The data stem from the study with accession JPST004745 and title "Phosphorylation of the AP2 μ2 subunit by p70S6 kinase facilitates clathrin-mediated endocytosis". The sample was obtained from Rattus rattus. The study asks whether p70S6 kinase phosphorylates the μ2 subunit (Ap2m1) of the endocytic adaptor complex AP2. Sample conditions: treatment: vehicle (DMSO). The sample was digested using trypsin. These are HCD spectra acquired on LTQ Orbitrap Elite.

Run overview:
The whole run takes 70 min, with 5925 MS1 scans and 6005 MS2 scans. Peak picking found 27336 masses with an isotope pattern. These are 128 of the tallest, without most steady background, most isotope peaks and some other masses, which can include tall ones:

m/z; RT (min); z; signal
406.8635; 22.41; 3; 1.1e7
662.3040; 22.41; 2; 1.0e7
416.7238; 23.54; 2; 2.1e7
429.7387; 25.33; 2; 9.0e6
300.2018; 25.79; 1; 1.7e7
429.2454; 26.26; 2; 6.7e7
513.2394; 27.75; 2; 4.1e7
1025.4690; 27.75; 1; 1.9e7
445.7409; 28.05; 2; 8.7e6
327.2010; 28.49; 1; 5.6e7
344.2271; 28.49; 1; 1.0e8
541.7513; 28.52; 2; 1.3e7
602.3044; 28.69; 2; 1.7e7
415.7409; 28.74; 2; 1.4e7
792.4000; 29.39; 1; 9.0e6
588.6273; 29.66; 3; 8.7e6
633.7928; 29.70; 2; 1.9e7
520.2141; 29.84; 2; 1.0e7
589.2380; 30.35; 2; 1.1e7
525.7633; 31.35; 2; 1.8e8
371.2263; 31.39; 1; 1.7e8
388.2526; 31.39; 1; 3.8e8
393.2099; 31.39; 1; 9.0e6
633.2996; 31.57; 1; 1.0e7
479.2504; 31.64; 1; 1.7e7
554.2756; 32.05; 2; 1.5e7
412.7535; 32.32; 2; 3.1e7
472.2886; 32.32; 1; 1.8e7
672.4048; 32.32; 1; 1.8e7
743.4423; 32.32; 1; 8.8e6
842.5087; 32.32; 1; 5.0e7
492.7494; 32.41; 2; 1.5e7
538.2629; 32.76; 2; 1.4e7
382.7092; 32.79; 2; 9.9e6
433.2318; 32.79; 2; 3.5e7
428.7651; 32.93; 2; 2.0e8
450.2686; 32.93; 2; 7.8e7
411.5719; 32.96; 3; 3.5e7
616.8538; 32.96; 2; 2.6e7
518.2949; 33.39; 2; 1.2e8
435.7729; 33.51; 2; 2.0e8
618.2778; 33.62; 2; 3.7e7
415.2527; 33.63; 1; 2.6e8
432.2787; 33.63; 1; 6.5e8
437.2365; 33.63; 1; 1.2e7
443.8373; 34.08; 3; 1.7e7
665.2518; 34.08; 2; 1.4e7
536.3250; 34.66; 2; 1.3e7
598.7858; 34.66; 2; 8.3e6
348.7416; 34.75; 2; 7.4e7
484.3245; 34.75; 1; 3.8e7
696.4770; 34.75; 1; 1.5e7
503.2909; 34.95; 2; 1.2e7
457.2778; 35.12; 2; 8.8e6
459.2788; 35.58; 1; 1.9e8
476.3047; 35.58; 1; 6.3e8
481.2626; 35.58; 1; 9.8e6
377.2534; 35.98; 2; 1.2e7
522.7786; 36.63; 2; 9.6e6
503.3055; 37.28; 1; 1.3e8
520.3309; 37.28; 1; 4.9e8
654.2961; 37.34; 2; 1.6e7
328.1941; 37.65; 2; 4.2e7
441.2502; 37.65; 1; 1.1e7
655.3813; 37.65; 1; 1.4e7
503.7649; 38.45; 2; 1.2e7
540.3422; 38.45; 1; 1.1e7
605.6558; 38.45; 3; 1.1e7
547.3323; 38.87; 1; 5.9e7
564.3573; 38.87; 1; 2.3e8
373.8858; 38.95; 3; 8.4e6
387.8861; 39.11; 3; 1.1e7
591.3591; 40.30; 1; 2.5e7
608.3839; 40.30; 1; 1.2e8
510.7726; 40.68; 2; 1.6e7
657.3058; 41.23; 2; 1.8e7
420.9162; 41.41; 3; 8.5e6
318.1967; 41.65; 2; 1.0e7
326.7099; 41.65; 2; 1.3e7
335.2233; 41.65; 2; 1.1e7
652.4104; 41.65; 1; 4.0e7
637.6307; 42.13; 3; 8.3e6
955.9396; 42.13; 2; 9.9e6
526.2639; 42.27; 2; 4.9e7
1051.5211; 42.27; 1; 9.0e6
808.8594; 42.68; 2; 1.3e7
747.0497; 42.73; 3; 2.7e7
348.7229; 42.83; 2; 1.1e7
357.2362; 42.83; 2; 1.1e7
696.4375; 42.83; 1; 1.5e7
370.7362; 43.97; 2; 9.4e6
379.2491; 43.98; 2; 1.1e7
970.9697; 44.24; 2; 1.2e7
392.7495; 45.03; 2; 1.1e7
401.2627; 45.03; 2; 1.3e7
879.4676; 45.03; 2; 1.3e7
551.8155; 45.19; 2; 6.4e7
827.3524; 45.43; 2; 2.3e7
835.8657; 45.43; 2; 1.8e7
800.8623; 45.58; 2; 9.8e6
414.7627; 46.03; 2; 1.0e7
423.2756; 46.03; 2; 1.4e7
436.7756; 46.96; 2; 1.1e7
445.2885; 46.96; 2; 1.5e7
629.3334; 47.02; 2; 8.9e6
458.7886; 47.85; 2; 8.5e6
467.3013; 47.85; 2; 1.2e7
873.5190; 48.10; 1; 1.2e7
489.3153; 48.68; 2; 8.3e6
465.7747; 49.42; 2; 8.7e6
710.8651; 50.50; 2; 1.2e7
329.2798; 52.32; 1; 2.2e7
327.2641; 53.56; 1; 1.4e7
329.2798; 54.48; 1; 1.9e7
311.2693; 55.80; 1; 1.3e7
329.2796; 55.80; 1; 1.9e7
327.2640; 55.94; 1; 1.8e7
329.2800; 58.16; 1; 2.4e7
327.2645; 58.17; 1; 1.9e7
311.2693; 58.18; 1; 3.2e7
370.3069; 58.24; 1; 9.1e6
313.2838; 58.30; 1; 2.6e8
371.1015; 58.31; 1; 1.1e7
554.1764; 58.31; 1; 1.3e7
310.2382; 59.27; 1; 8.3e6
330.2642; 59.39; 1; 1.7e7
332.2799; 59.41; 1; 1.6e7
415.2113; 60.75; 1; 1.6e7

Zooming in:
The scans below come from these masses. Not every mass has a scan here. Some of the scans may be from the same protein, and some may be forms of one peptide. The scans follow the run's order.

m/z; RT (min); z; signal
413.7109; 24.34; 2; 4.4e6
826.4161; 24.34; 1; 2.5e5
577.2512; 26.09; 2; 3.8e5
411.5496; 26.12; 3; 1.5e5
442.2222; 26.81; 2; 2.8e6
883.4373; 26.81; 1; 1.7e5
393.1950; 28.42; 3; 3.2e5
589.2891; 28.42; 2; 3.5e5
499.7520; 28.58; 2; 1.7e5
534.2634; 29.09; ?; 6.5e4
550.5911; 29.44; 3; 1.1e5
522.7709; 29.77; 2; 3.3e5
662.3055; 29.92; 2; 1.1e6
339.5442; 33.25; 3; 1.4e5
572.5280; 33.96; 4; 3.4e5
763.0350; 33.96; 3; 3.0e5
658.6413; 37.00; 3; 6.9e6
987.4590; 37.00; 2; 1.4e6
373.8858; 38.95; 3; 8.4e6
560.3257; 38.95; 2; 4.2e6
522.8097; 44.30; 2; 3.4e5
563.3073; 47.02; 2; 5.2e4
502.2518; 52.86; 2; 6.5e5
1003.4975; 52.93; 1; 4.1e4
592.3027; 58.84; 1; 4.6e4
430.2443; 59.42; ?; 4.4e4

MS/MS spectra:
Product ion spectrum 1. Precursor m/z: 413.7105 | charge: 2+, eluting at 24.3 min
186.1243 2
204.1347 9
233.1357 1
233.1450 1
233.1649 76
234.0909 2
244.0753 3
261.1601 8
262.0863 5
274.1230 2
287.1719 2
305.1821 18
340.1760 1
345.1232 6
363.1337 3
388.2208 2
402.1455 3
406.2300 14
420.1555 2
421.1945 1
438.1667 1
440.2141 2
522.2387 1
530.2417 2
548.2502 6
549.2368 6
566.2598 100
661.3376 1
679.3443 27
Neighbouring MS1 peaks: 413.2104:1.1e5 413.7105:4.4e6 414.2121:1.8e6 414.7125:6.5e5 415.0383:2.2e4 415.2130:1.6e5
Fragment assignments: 204.1347 [y2], 305.1821 [y3], 406.2300 [y4], 566.2598 [y5], 679.3443 [y6], 340.1760 [y6^2], 261.1601 [b2], 421.1945 [b3], 522.2387 [b4], 186.1243 [y2-H2O], 287.1719 [y3-H2O], 388.2208 [y4-H2O], 548.2502 [y5-H2O], 549.2368 [y5-NH3], 661.3376 [y6-H2O], 233.1649 [a2], 234.0909 [internal-C(cam)T-CO], 244.0753 [internal-C(cam)T-H2O], 262.0863 [internal-C(cam)T], 274.1230 [internal-IC(cam)], 345.1232 [internal-C(cam)TT-H2O], 363.1337 [internal-C(cam)TT], 420.1555 [internal-C(cam)TTG]
Match: FIC(cam)TTGK [confident]

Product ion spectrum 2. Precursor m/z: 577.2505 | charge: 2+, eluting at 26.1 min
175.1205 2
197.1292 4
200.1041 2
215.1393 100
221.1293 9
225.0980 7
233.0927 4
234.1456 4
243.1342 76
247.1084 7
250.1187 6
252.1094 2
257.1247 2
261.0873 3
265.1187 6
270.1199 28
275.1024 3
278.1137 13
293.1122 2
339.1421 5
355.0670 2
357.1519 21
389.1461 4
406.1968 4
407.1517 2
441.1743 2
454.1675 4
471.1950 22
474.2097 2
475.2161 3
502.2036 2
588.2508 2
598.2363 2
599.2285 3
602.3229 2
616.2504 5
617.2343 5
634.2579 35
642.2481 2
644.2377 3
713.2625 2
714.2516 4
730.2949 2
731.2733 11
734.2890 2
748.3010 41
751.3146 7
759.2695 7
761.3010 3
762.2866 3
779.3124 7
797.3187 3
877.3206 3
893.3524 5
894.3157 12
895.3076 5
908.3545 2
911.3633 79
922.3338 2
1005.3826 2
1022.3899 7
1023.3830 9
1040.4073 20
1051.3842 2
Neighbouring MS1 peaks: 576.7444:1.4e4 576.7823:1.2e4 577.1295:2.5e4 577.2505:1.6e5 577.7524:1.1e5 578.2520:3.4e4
Fragment assignments: 270.1199 [y2], 357.1519 [y3], 471.1950 [y4], 634.2579 [y5], 748.3010 [y6], 911.3633 [y7], 1040.4073 [y8], 243.1342 [b2], 406.1968 [b3], 252.1094 [y2-H2O], 339.1421 [y3-H2O], 454.1675 [y4-NH3], 616.2504 [y5-H2O], 617.2343 [y5-NH3], 730.2949 [y6-H2O], 731.2733 [y6-NH3], 893.3524 [y7-H2O], 1022.3899 [y8-H2O], 1023.3830 [y8-NH3], 215.1393 [a2], 225.0980 [internal-SH], 250.1187 [internal-YN-CO], 265.1187 [internal-EY-CO], 275.1024 [internal-EY-H2O], 278.1137 [internal-YN], 293.1122 [internal-EY], 441.1743 [internal-YNY], 502.2036 [internal-YNSH]
Match: LEYNYNSHN [confident]

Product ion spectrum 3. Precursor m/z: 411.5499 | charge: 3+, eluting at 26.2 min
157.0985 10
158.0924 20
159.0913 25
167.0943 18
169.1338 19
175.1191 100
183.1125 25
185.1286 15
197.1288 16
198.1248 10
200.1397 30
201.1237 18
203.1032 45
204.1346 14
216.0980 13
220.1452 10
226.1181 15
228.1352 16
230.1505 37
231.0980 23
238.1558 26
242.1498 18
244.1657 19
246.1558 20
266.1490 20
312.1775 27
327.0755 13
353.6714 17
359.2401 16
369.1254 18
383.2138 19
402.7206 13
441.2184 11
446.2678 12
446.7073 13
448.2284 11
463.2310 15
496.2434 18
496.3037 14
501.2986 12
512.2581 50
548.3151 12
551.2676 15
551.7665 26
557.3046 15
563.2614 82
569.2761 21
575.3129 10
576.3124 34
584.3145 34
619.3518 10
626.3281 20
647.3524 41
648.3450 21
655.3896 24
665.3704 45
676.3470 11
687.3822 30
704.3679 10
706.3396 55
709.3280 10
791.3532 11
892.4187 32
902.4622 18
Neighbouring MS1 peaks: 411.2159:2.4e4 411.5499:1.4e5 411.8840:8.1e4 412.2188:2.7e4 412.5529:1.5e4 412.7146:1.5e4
Fragment assignments: 175.1191 [y1], 312.1775 [y2], 441.2184 [y3], 512.2581 [y4], 706.3396 [y5], 353.6714 [y5^2], 892.4187 [y6], 446.7073 [y6^2], 496.2434 [y7^2], 242.1498 [b2], 158.0924 [y1-NH3], 551.2676 [y8-H2O^2], 551.7665 [y8-NH3^2], 159.0913 [imm. W]
Match: IQVWH(cam)AEHR [likely]

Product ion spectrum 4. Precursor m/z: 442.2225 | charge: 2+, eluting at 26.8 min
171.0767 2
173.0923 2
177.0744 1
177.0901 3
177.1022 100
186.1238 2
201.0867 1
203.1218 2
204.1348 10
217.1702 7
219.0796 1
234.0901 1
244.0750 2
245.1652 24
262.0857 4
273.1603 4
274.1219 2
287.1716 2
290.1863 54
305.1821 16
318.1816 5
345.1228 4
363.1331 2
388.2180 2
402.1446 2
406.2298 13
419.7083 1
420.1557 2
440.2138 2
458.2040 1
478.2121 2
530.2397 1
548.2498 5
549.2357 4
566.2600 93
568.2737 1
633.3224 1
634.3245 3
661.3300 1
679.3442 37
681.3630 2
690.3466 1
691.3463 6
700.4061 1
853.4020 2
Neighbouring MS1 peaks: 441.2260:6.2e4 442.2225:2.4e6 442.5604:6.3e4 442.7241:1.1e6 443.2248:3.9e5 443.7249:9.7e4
Relative to scan 1, this peptide measures about 57.02 Da heavier. The peaks in common include scan 1's y2, y3, y4, y5 and y6. Shifted by that mass: scan 1's b2 to 318.1816, b3 to 478.2121.
Fragment assignments: 204.1348 [y2], 305.1821 [y3], 406.2298 [y4], 566.2600 [y5], 679.3442 [y6], 318.1816 [b2], 478.2121 [b3], 186.1238 [y2-H2O], 287.1716 [y3-H2O], 388.2180 [y4-H2O], 548.2498 [y5-H2O], 549.2357 [y5-NH3], 661.3300 [y6-H2O], 177.1022 [a1], 290.1863 [a2], 234.0901 [internal-C(cam)T-CO], 244.0750 [internal-C(cam)T-H2O], 262.0857 [internal-C(cam)T], 274.1219 [internal-IC(cam)], 345.1228 [internal-C(cam)TT-H2O], 363.1331 [internal-C(cam)TT], 420.1557 [internal-C(cam)TTG]
Match: (cam)-FIC(cam)TTGK [probable]

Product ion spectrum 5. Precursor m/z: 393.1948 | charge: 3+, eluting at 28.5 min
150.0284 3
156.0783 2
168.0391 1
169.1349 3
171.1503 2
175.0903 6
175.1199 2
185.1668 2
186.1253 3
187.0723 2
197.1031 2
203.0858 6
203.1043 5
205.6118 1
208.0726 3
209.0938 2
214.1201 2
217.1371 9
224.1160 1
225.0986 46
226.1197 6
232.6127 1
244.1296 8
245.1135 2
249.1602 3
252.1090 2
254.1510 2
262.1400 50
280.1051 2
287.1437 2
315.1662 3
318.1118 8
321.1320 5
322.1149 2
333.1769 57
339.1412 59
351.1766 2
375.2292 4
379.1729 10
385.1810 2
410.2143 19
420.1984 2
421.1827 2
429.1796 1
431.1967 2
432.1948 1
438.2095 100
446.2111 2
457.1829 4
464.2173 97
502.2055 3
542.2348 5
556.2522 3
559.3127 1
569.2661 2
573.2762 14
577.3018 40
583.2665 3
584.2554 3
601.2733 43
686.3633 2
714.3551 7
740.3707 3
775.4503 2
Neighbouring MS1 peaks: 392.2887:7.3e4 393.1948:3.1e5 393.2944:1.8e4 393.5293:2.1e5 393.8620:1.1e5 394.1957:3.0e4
Fragment assignments: 262.1400 [y2], 333.1769 [y3], 464.2173 [y4], 232.6127 [y4^2], 577.3018 [y5], 740.3707 [y6], 225.0986 [b2], 339.1412 [b3], 438.2095 [b4], 601.2733 [b5], 714.3551 [b6], 244.1296 [y2-H2O], 245.1135 [y2-NH3], 315.1662 [y3-H2O], 446.2111 [y4-H2O], 321.1320 [b3-H2O], 322.1149 [b3-NH3], 420.1984 [b4-H2O], 421.1827 [b4-NH3], 583.2665 [b5-H2O], 197.1031 [a2], 410.2143 [a4], 573.2762 [a5], 686.3633 [a6], 175.0903 [internal-MA-CO], 186.1253 [internal-NV-CO], 187.0723 [internal-AD], 203.0858 [internal-MA], 214.1201 [internal-NV], 224.1160 [internal-HN-CO], 252.1090 [internal-HN], 318.1118 [internal-MAD], 351.1766 [internal-HNV], 431.1967 [internal-IMAD]
Match: SHNVYIMADK [confident]

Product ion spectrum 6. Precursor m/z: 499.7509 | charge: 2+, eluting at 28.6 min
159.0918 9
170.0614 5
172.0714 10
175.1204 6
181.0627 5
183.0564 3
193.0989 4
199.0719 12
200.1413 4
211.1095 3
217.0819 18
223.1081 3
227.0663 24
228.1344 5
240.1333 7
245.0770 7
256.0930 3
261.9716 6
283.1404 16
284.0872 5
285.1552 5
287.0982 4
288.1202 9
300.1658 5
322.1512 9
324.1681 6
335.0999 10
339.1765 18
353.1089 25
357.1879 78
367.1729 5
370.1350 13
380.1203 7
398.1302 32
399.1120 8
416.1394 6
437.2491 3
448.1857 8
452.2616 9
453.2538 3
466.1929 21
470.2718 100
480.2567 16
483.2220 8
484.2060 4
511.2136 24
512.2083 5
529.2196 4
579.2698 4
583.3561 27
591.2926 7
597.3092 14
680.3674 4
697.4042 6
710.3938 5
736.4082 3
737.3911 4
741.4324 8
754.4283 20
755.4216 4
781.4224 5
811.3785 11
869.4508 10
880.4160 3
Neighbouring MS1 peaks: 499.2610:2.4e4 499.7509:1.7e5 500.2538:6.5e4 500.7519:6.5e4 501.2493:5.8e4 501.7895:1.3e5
Fragment assignments: 300.1658 [y2], 357.1879 [y3], 470.2718 [y4], 583.3561 [y5], 697.4042 [y6], 754.4283 [y7], 869.4508 [y8], 245.0770 [b2], 416.1394 [b4], 529.2196 [b5], 283.1404 [y2-NH3], 339.1765 [y3-H2O], 452.2616 [y4-H2O], 453.2538 [y4-NH3], 680.3674 [y6-NH3], 737.3911 [y7-NH3], 227.0663 [b2-H2O], 284.0872 [b3-H2O], 398.1302 [b4-H2O], 399.1120 [b4-NH3], 511.2136 [b5-H2O], 512.2083 [b5-NH3], 217.0819 [a2], 172.0714 [internal-GN], 200.1413 [internal-NI-CO], 228.1344 [internal-NI], 285.1552 [internal-GNI], 287.0982 [internal-DGN], 324.1681 [internal-LGH(ox)], 437.2491 [internal-ILGH(ox)]
Match: EDGNILGH(ox)K [possible]

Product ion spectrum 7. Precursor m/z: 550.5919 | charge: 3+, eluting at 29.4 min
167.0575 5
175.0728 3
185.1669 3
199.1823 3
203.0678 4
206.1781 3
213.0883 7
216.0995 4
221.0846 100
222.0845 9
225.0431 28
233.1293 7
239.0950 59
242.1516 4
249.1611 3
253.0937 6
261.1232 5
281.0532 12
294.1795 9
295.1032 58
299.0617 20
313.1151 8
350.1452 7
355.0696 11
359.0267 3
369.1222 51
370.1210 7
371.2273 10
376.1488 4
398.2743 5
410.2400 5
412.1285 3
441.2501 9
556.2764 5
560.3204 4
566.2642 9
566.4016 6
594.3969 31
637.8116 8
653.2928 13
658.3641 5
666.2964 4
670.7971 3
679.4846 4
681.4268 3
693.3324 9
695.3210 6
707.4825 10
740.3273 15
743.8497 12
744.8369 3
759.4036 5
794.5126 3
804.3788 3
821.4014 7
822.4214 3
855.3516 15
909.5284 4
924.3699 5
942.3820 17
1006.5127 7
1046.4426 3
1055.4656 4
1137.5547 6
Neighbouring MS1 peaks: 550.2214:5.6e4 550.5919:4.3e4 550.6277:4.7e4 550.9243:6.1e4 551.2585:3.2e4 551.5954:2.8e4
Fragment assignments: 294.1795 [y2], 441.2501 [y3], 556.2764 [y4], 693.3324 [y5], 821.4014 [y6], 1006.5127 [y7], 1137.5547 [y8], 637.8116 [y9^2], 695.3210 [y10^2], 743.8497 [y11^2], 261.1232 [b2], 376.1488 [b3], 804.3788 [y6-NH3], 233.1293 [a2]
Match: YPDHMK(cam)QHDFFK [possible]

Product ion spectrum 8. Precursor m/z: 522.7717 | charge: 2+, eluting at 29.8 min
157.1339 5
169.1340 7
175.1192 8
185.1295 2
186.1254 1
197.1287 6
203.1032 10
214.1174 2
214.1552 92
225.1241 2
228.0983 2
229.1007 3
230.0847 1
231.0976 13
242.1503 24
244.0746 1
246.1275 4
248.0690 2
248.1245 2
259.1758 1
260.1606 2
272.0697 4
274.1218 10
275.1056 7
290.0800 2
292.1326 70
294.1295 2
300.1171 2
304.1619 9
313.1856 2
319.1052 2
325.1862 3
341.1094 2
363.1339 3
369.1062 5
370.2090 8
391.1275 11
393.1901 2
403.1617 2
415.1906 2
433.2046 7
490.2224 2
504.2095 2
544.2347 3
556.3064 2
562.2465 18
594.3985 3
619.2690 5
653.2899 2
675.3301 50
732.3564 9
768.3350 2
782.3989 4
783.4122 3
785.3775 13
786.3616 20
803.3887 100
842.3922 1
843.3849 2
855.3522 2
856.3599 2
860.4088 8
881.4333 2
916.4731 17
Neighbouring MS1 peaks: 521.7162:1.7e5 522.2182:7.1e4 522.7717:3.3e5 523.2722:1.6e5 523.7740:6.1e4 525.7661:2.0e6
Fragment assignments: 175.1192 [y1], 304.1619 [y2], 433.2046 [y3], 562.2465 [y4], 675.3301 [y5], 803.3887 [y6], 916.4731 [y7], 242.1503 [b2], 370.2090 [b3], 415.1906 [y3-H2O], 544.2347 [y4-H2O], 785.3775 [y6-H2O], 786.3616 [y6-NH3], 393.1901 [y6-H2O^2], 214.1552 [a2]
Match: (cam)-ALQLEEER [probable]

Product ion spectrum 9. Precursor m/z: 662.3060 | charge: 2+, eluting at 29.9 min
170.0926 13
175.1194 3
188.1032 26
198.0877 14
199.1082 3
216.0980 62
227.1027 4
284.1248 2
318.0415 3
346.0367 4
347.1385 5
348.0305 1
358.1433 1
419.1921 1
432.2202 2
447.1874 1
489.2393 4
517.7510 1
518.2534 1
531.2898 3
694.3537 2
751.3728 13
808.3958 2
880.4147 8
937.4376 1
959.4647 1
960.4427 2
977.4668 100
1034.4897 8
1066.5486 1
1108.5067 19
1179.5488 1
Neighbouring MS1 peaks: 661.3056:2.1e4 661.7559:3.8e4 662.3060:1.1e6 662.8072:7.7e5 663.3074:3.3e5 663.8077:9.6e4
Fragment assignments: 175.1194 [y1], 432.2202 [y3], 531.2898 [y4], 694.3537 [y5], 751.3728 [y6], 880.4147 [y7], 977.4668 [y8], 489.2393 [y8^2], 1108.5067 [y9], 1179.5488 [y10], 216.0980 [b2], 347.1385 [b3], 959.4647 [y8-H2O], 960.4427 [y8-NH3], 198.0877 [b2-H2O], 188.1032 [a2], 199.1082 [internal-PE-CO], 227.1027 [internal-PE], 284.1248 [internal-PEG], 358.1433 [internal-MPE], 447.1874 [internal-PEGY]
Match: (cam)-SAMPEGYVQER [probable]

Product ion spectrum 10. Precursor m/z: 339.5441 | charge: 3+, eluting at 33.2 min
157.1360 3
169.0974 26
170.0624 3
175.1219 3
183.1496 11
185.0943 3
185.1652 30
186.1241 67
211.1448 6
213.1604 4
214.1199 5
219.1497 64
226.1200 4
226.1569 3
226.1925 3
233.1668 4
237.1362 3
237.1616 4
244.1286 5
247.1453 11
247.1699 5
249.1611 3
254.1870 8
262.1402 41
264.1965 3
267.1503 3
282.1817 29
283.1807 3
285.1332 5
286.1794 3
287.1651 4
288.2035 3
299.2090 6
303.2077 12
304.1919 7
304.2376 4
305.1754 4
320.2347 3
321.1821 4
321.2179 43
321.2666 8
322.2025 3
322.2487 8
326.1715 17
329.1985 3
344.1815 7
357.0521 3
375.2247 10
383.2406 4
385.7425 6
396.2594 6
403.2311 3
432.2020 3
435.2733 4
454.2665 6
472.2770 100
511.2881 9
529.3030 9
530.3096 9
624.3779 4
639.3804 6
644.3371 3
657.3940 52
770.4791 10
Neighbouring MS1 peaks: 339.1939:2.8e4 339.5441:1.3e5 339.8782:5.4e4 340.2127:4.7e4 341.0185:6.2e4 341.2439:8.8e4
Fragment assignments: 262.1402 [y2], 375.2247 [y3], 472.2770 [y4], 657.3940 [y5], 329.1985 [y5^2], 770.4791 [y6], 385.7425 [y6^2], 435.2733 [y7^2], 247.1453 [b2], 244.1286 [y2-H2O], 454.2665 [y4-H2O], 639.3804 [y5-H2O], 219.1497 [a2], 183.1496 [internal-PI-CO], 185.1652 [internal-VI-CO], 211.1448 [internal-PI], 213.1604 [internal-VI], 299.2090 [internal-IK(cam)], 326.1715 [internal-PID], 396.2594 [internal-IK(cam)P], 511.2881 [internal-K(cam)PID]
Match: FVIK(cam)PIDK [likely]

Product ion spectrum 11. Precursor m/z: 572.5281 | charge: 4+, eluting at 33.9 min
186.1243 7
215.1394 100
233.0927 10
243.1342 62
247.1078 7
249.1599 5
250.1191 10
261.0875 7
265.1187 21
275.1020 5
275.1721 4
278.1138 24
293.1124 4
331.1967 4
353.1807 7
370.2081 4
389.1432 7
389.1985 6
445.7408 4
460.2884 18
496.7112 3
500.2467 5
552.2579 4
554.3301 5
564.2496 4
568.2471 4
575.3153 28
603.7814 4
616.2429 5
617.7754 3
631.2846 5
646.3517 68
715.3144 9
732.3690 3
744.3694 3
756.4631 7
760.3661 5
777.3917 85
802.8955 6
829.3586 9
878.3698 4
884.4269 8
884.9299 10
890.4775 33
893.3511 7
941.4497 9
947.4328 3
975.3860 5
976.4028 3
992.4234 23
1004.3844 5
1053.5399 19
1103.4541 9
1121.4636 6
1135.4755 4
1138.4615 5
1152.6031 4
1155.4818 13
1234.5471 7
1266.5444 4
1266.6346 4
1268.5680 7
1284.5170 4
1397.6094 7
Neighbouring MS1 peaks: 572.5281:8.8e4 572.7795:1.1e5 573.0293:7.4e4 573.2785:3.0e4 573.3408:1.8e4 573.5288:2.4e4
Fragment assignments: 275.1721 [y2], 460.2884 [y3], 575.3153 [y4], 646.3517 [y5], 777.3917 [y6], 389.1985 [y6^2], 890.4775 [y7], 445.7408 [y7^2], 1053.5399 [y8], 1152.6031 [y9], 1266.6346 [y10], 802.8955 [y13^2], 884.4269 [y14^2], 941.4497 [y15^2], 243.1342 [b2], 1135.4755 [b9], 568.2471 [b9^2], 1234.5471 [b10], 617.7754 [b10^2], 1397.6094 [b11], 760.3661 [y6-NH3], 215.1394 [a2], 250.1191 [internal-YN-CO], 265.1187 [internal-EY-CO], 275.1020 [internal-EY-H2O], 278.1138 [internal-YN], 293.1124 [internal-EY], 500.2467 [internal-ADK(cam)Q], 884.9299 [y14^2 13C]
Match: LEYNYNSHNVYIMADK(cam)QK [probable]

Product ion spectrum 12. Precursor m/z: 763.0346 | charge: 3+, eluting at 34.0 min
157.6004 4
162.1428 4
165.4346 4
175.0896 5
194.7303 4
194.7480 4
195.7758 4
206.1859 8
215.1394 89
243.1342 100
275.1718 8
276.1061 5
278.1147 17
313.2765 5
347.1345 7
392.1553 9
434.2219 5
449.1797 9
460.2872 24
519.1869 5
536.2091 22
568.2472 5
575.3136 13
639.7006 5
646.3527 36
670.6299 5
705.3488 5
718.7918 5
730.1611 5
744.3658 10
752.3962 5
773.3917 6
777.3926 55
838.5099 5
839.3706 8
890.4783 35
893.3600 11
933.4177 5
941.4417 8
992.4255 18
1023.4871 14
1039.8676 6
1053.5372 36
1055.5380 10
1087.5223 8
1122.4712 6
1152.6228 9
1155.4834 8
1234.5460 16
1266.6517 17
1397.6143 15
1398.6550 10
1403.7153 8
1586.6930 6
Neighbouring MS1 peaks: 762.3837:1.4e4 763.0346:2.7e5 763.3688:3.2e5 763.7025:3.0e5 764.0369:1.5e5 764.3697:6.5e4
Same neutral mass as scan 11, in a different charge state and at about the same time. Recurring here: that scan's y4, y5, y6, y7, y8, y9, y10 and y15^2.
Fragment assignments: 275.1718 [y2], 460.2872 [y3], 575.3136 [y4], 646.3527 [y5], 777.3926 [y6], 890.4783 [y7], 1053.5372 [y8], 1152.6228 [y9], 1266.6517 [y10], 1403.7153 [y11], 941.4417 [y15^2], 243.1342 [b2], 568.2472 [b9^2], 1234.5460 [b10], 1397.6143 [b11], 215.1394 [a2], 278.1147 [internal-YN], 392.1553 [internal-NYN]
Match: LEYNYNSHNVYIMADK(cam)QK [probable]

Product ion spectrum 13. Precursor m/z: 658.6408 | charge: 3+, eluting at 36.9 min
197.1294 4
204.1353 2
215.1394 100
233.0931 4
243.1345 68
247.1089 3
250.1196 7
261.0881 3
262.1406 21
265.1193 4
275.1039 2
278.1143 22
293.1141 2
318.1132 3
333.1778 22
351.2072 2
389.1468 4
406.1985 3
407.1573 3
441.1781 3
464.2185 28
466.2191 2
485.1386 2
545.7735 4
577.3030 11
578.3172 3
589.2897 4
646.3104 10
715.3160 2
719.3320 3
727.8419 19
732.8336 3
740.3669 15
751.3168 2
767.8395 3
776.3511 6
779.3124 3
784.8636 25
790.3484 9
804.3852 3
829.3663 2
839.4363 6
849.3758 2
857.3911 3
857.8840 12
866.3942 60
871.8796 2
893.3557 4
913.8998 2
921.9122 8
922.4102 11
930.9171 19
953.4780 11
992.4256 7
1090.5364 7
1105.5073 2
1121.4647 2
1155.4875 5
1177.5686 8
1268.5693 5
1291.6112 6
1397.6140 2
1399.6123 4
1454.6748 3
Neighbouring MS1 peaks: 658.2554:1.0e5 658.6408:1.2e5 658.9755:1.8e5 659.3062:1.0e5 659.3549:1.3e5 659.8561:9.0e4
Against scan 12, the neutral mass is about 313.18 Da lighter. Shared peaks include scan 12's b2 and b11. Shifted by that mass: scan 12's y5 to 333.1778 (y3 here), y6 to 464.2185 (y4 here), y7 to 577.3030 (y5 here), y8 to 740.3669 (y6 here), y9 to 839.4363 (y7 here).
Fragment assignments: 262.1406 [y2], 333.1778 [y3], 464.2185 [y4], 577.3030 [y5], 740.3669 [y6], 839.4363 [y7], 953.4780 [y8], 1090.5364 [y9], 545.7735 [y9^2], 1177.5686 [y10], 589.2897 [y10^2], 1291.6112 [y11], 646.3104 [y11^2], 1454.6748 [y12], 727.8419 [y12^2], 784.8636 [y13^2], 866.3942 [y14^2], 930.9171 [y15^2], 243.1345 [b2], 406.1985 [b3], 1397.6140 [b11], 719.3320 [y12-NH3^2], 776.3511 [y13-NH3^2], 857.3911 [y14-H2O^2], 857.8840 [y14-NH3^2], 921.9122 [y15-H2O^2], 922.4102 [y15-NH3^2], 215.1394 [a2], 250.1196 [internal-YN-CO], 265.1193 [internal-EY-CO], 275.1039 [internal-EY-H2O], 278.1143 [internal-YN], 293.1141 [internal-EY], 318.1132 [internal-MAD], 389.1468 [internal-EYN-H2O], 407.1573 [internal-EYN], 441.1781 [internal-YNY]
Match: LEYNYNSHNVYIMADK [confident]

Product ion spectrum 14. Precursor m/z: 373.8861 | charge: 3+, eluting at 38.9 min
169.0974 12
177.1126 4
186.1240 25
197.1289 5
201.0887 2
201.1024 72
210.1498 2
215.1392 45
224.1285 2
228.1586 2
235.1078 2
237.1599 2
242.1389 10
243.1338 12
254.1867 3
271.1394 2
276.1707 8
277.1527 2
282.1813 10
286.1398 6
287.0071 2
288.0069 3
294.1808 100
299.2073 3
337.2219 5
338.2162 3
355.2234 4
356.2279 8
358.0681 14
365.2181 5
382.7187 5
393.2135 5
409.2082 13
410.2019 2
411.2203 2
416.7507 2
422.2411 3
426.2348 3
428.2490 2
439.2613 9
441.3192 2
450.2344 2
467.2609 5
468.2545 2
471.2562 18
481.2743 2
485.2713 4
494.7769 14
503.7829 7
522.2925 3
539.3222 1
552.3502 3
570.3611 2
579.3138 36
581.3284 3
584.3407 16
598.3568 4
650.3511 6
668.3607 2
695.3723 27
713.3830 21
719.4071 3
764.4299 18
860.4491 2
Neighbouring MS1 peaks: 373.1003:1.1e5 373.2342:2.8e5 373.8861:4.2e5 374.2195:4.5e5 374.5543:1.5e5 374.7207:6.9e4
Fragment assignments: 294.1808 [y2], 409.2082 [y3], 522.2925 [y4], 579.3138 [y5], 764.4299 [y6], 382.7187 [y6^2], 439.2613 [y7^2], 503.7829 [y8^2], 243.1338 [b2], 598.3568 [b5], 356.2279 [b6^2], 276.1707 [y2-H2O], 277.1527 [y2-NH3], 494.7769 [y8-H2O^2], 581.3284 [b5-NH3], 215.1392 [a2], 570.3611 [a5], 286.1398 [internal-GID], 299.2073 [internal-LK(cam)], 428.2490 [internal-ELK(cam)], 471.2562 [internal-K(cam)GID], 485.2713 [internal-ELK(cam)G]
Match: IELK(cam)GIDFK [probable]

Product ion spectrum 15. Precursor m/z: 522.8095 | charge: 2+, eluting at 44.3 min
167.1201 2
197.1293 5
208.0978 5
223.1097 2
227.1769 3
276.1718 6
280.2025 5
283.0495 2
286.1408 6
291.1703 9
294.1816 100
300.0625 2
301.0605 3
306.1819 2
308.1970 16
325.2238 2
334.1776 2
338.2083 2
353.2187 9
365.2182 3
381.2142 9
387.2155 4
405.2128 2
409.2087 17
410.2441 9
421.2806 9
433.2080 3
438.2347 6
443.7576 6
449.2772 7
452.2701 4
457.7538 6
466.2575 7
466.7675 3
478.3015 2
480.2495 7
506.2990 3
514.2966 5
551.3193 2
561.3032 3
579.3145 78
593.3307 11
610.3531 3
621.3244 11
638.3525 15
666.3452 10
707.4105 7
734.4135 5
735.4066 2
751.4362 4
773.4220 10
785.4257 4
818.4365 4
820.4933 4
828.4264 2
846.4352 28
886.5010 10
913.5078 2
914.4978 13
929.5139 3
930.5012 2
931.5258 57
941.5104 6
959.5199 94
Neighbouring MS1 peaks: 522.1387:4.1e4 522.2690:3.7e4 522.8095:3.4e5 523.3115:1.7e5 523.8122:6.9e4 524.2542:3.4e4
Against scan 14, the neutral mass is about 75.03 Da lighter. Recurring here: scan 14's y2, y3 and y5.
Fragment assignments: 294.1816 [y2], 409.2087 [y3], 579.3145 [y5], 707.4105 [y6], 820.4933 [y7], 931.5258 [y8], 338.2083 [b3], 751.4362 [b7], 276.1718 [y2-H2O], 561.3032 [y5-H2O], 913.5078 [y8-H2O], 914.4978 [y8-NH3], 457.7538 [y8-NH3^2], 449.2772 [b4-NH3], 506.2990 [b5-NH3], 734.4135 [b7-NH3], 197.1293 [a2], 514.2966 [precursor-NH3^2], 286.1408 [internal-GID], 353.2187 [internal-E(-h2o)LK], 433.2080 [internal-GIDF]
Match: IE(-h2o)LKGIDFK [probable]

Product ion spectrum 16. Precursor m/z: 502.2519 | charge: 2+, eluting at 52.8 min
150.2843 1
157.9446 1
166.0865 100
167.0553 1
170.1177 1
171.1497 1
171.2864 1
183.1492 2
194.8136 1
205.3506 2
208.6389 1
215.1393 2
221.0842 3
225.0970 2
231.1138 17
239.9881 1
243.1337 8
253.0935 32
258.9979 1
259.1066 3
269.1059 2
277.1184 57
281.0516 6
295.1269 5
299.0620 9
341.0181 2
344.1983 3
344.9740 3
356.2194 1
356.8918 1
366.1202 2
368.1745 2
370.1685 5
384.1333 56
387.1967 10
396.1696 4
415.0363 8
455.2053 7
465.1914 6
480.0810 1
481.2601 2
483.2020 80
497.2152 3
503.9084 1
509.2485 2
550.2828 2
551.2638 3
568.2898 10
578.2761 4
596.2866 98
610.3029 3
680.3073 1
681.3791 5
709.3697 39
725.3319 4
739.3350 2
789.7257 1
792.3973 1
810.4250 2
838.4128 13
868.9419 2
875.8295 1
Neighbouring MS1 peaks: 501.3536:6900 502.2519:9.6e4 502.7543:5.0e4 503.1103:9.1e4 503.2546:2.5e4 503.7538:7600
Fragment assignments: 166.0865 [y1], 295.1269 [y2], 253.0935 [b2], 384.1333 [b3], 483.2020 [b4], 596.2866 [b5], 709.3697 [b6], 838.4128 [b7], 277.1184 [y2-H2O], 366.1202 [b3-H2O], 465.1914 [b4-H2O], 578.2761 [b5-H2O], 225.0970 [a2], 455.2053 [a4], 568.2898 [a5], 681.3791 [a6], 215.1393 [internal-LE-CO], 231.1138 [internal-MV], 243.1337 [internal-LE], 269.1059 [internal-HM], 344.1983 [internal-MVL], 356.2194 [internal-LLE], 368.1745 [internal-HMV], 481.2601 [internal-HMVL]
Match: DHMVLLEF [confident]

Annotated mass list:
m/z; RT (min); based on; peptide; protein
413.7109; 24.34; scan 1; FIC(cam)TTGK; GFP
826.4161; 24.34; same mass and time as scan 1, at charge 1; FIC(cam)TTGK; GFP
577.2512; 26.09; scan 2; LEYNYNSHN; GFP
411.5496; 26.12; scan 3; IQVWH(cam)AEHR (uncertain); Ezr, if the peptide is right
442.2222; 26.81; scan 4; (cam)-FIC(cam)TTGK; GFP
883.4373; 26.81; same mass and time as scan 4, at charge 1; (cam)-FIC(cam)TTGK; GFP
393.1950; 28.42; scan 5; SHNVYIMADK; GFP
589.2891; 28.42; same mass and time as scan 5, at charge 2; SHNVYIMADK; GFP
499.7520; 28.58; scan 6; EDGNILGH(ox)K (uncertain); GFP, if the peptide is right
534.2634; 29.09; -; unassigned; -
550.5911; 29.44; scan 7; YPDHMK(cam)QHDFFK (only a guess); GFP, if the peptide is right
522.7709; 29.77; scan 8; (cam)-ALQLEEER; Ezr
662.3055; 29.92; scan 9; (cam)-SAMPEGYVQER; GFP
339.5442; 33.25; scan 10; FVIK(cam)PIDK (uncertain); Ezr (or a close relative), if the peptide is right
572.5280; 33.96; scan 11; LEYNYNSHNVYIMADK(cam)QK; GFP
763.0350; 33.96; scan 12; LEYNYNSHNVYIMADK(cam)QK; GFP
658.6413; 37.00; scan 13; LEYNYNSHNVYIMADK; GFP
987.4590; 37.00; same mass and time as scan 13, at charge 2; LEYNYNSHNVYIMADK; GFP
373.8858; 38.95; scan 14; IELK(cam)GIDFK; GFP
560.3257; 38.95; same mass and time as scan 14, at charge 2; IELK(cam)GIDFK; GFP
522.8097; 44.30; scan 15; IE(-h2o)LKGIDFK; GFP
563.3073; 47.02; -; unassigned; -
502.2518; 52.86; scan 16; DHMVLLEF; GFP
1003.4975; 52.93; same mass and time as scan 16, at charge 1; DHMVLLEF; GFP
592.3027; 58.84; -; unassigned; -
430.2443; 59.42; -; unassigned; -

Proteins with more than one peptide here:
- Scans 1, 2, 4, 5, 9, 11, 12, 13, 14, 15 and 16: 8 peptides of Green fluorescent protein (GFP, P42212, Aequorea victoria). These scans cover residues 46-52, 86-96, 123-131, 141-158 and 216-223 of its 238 residues. Scans 6 and 7 may belong here too.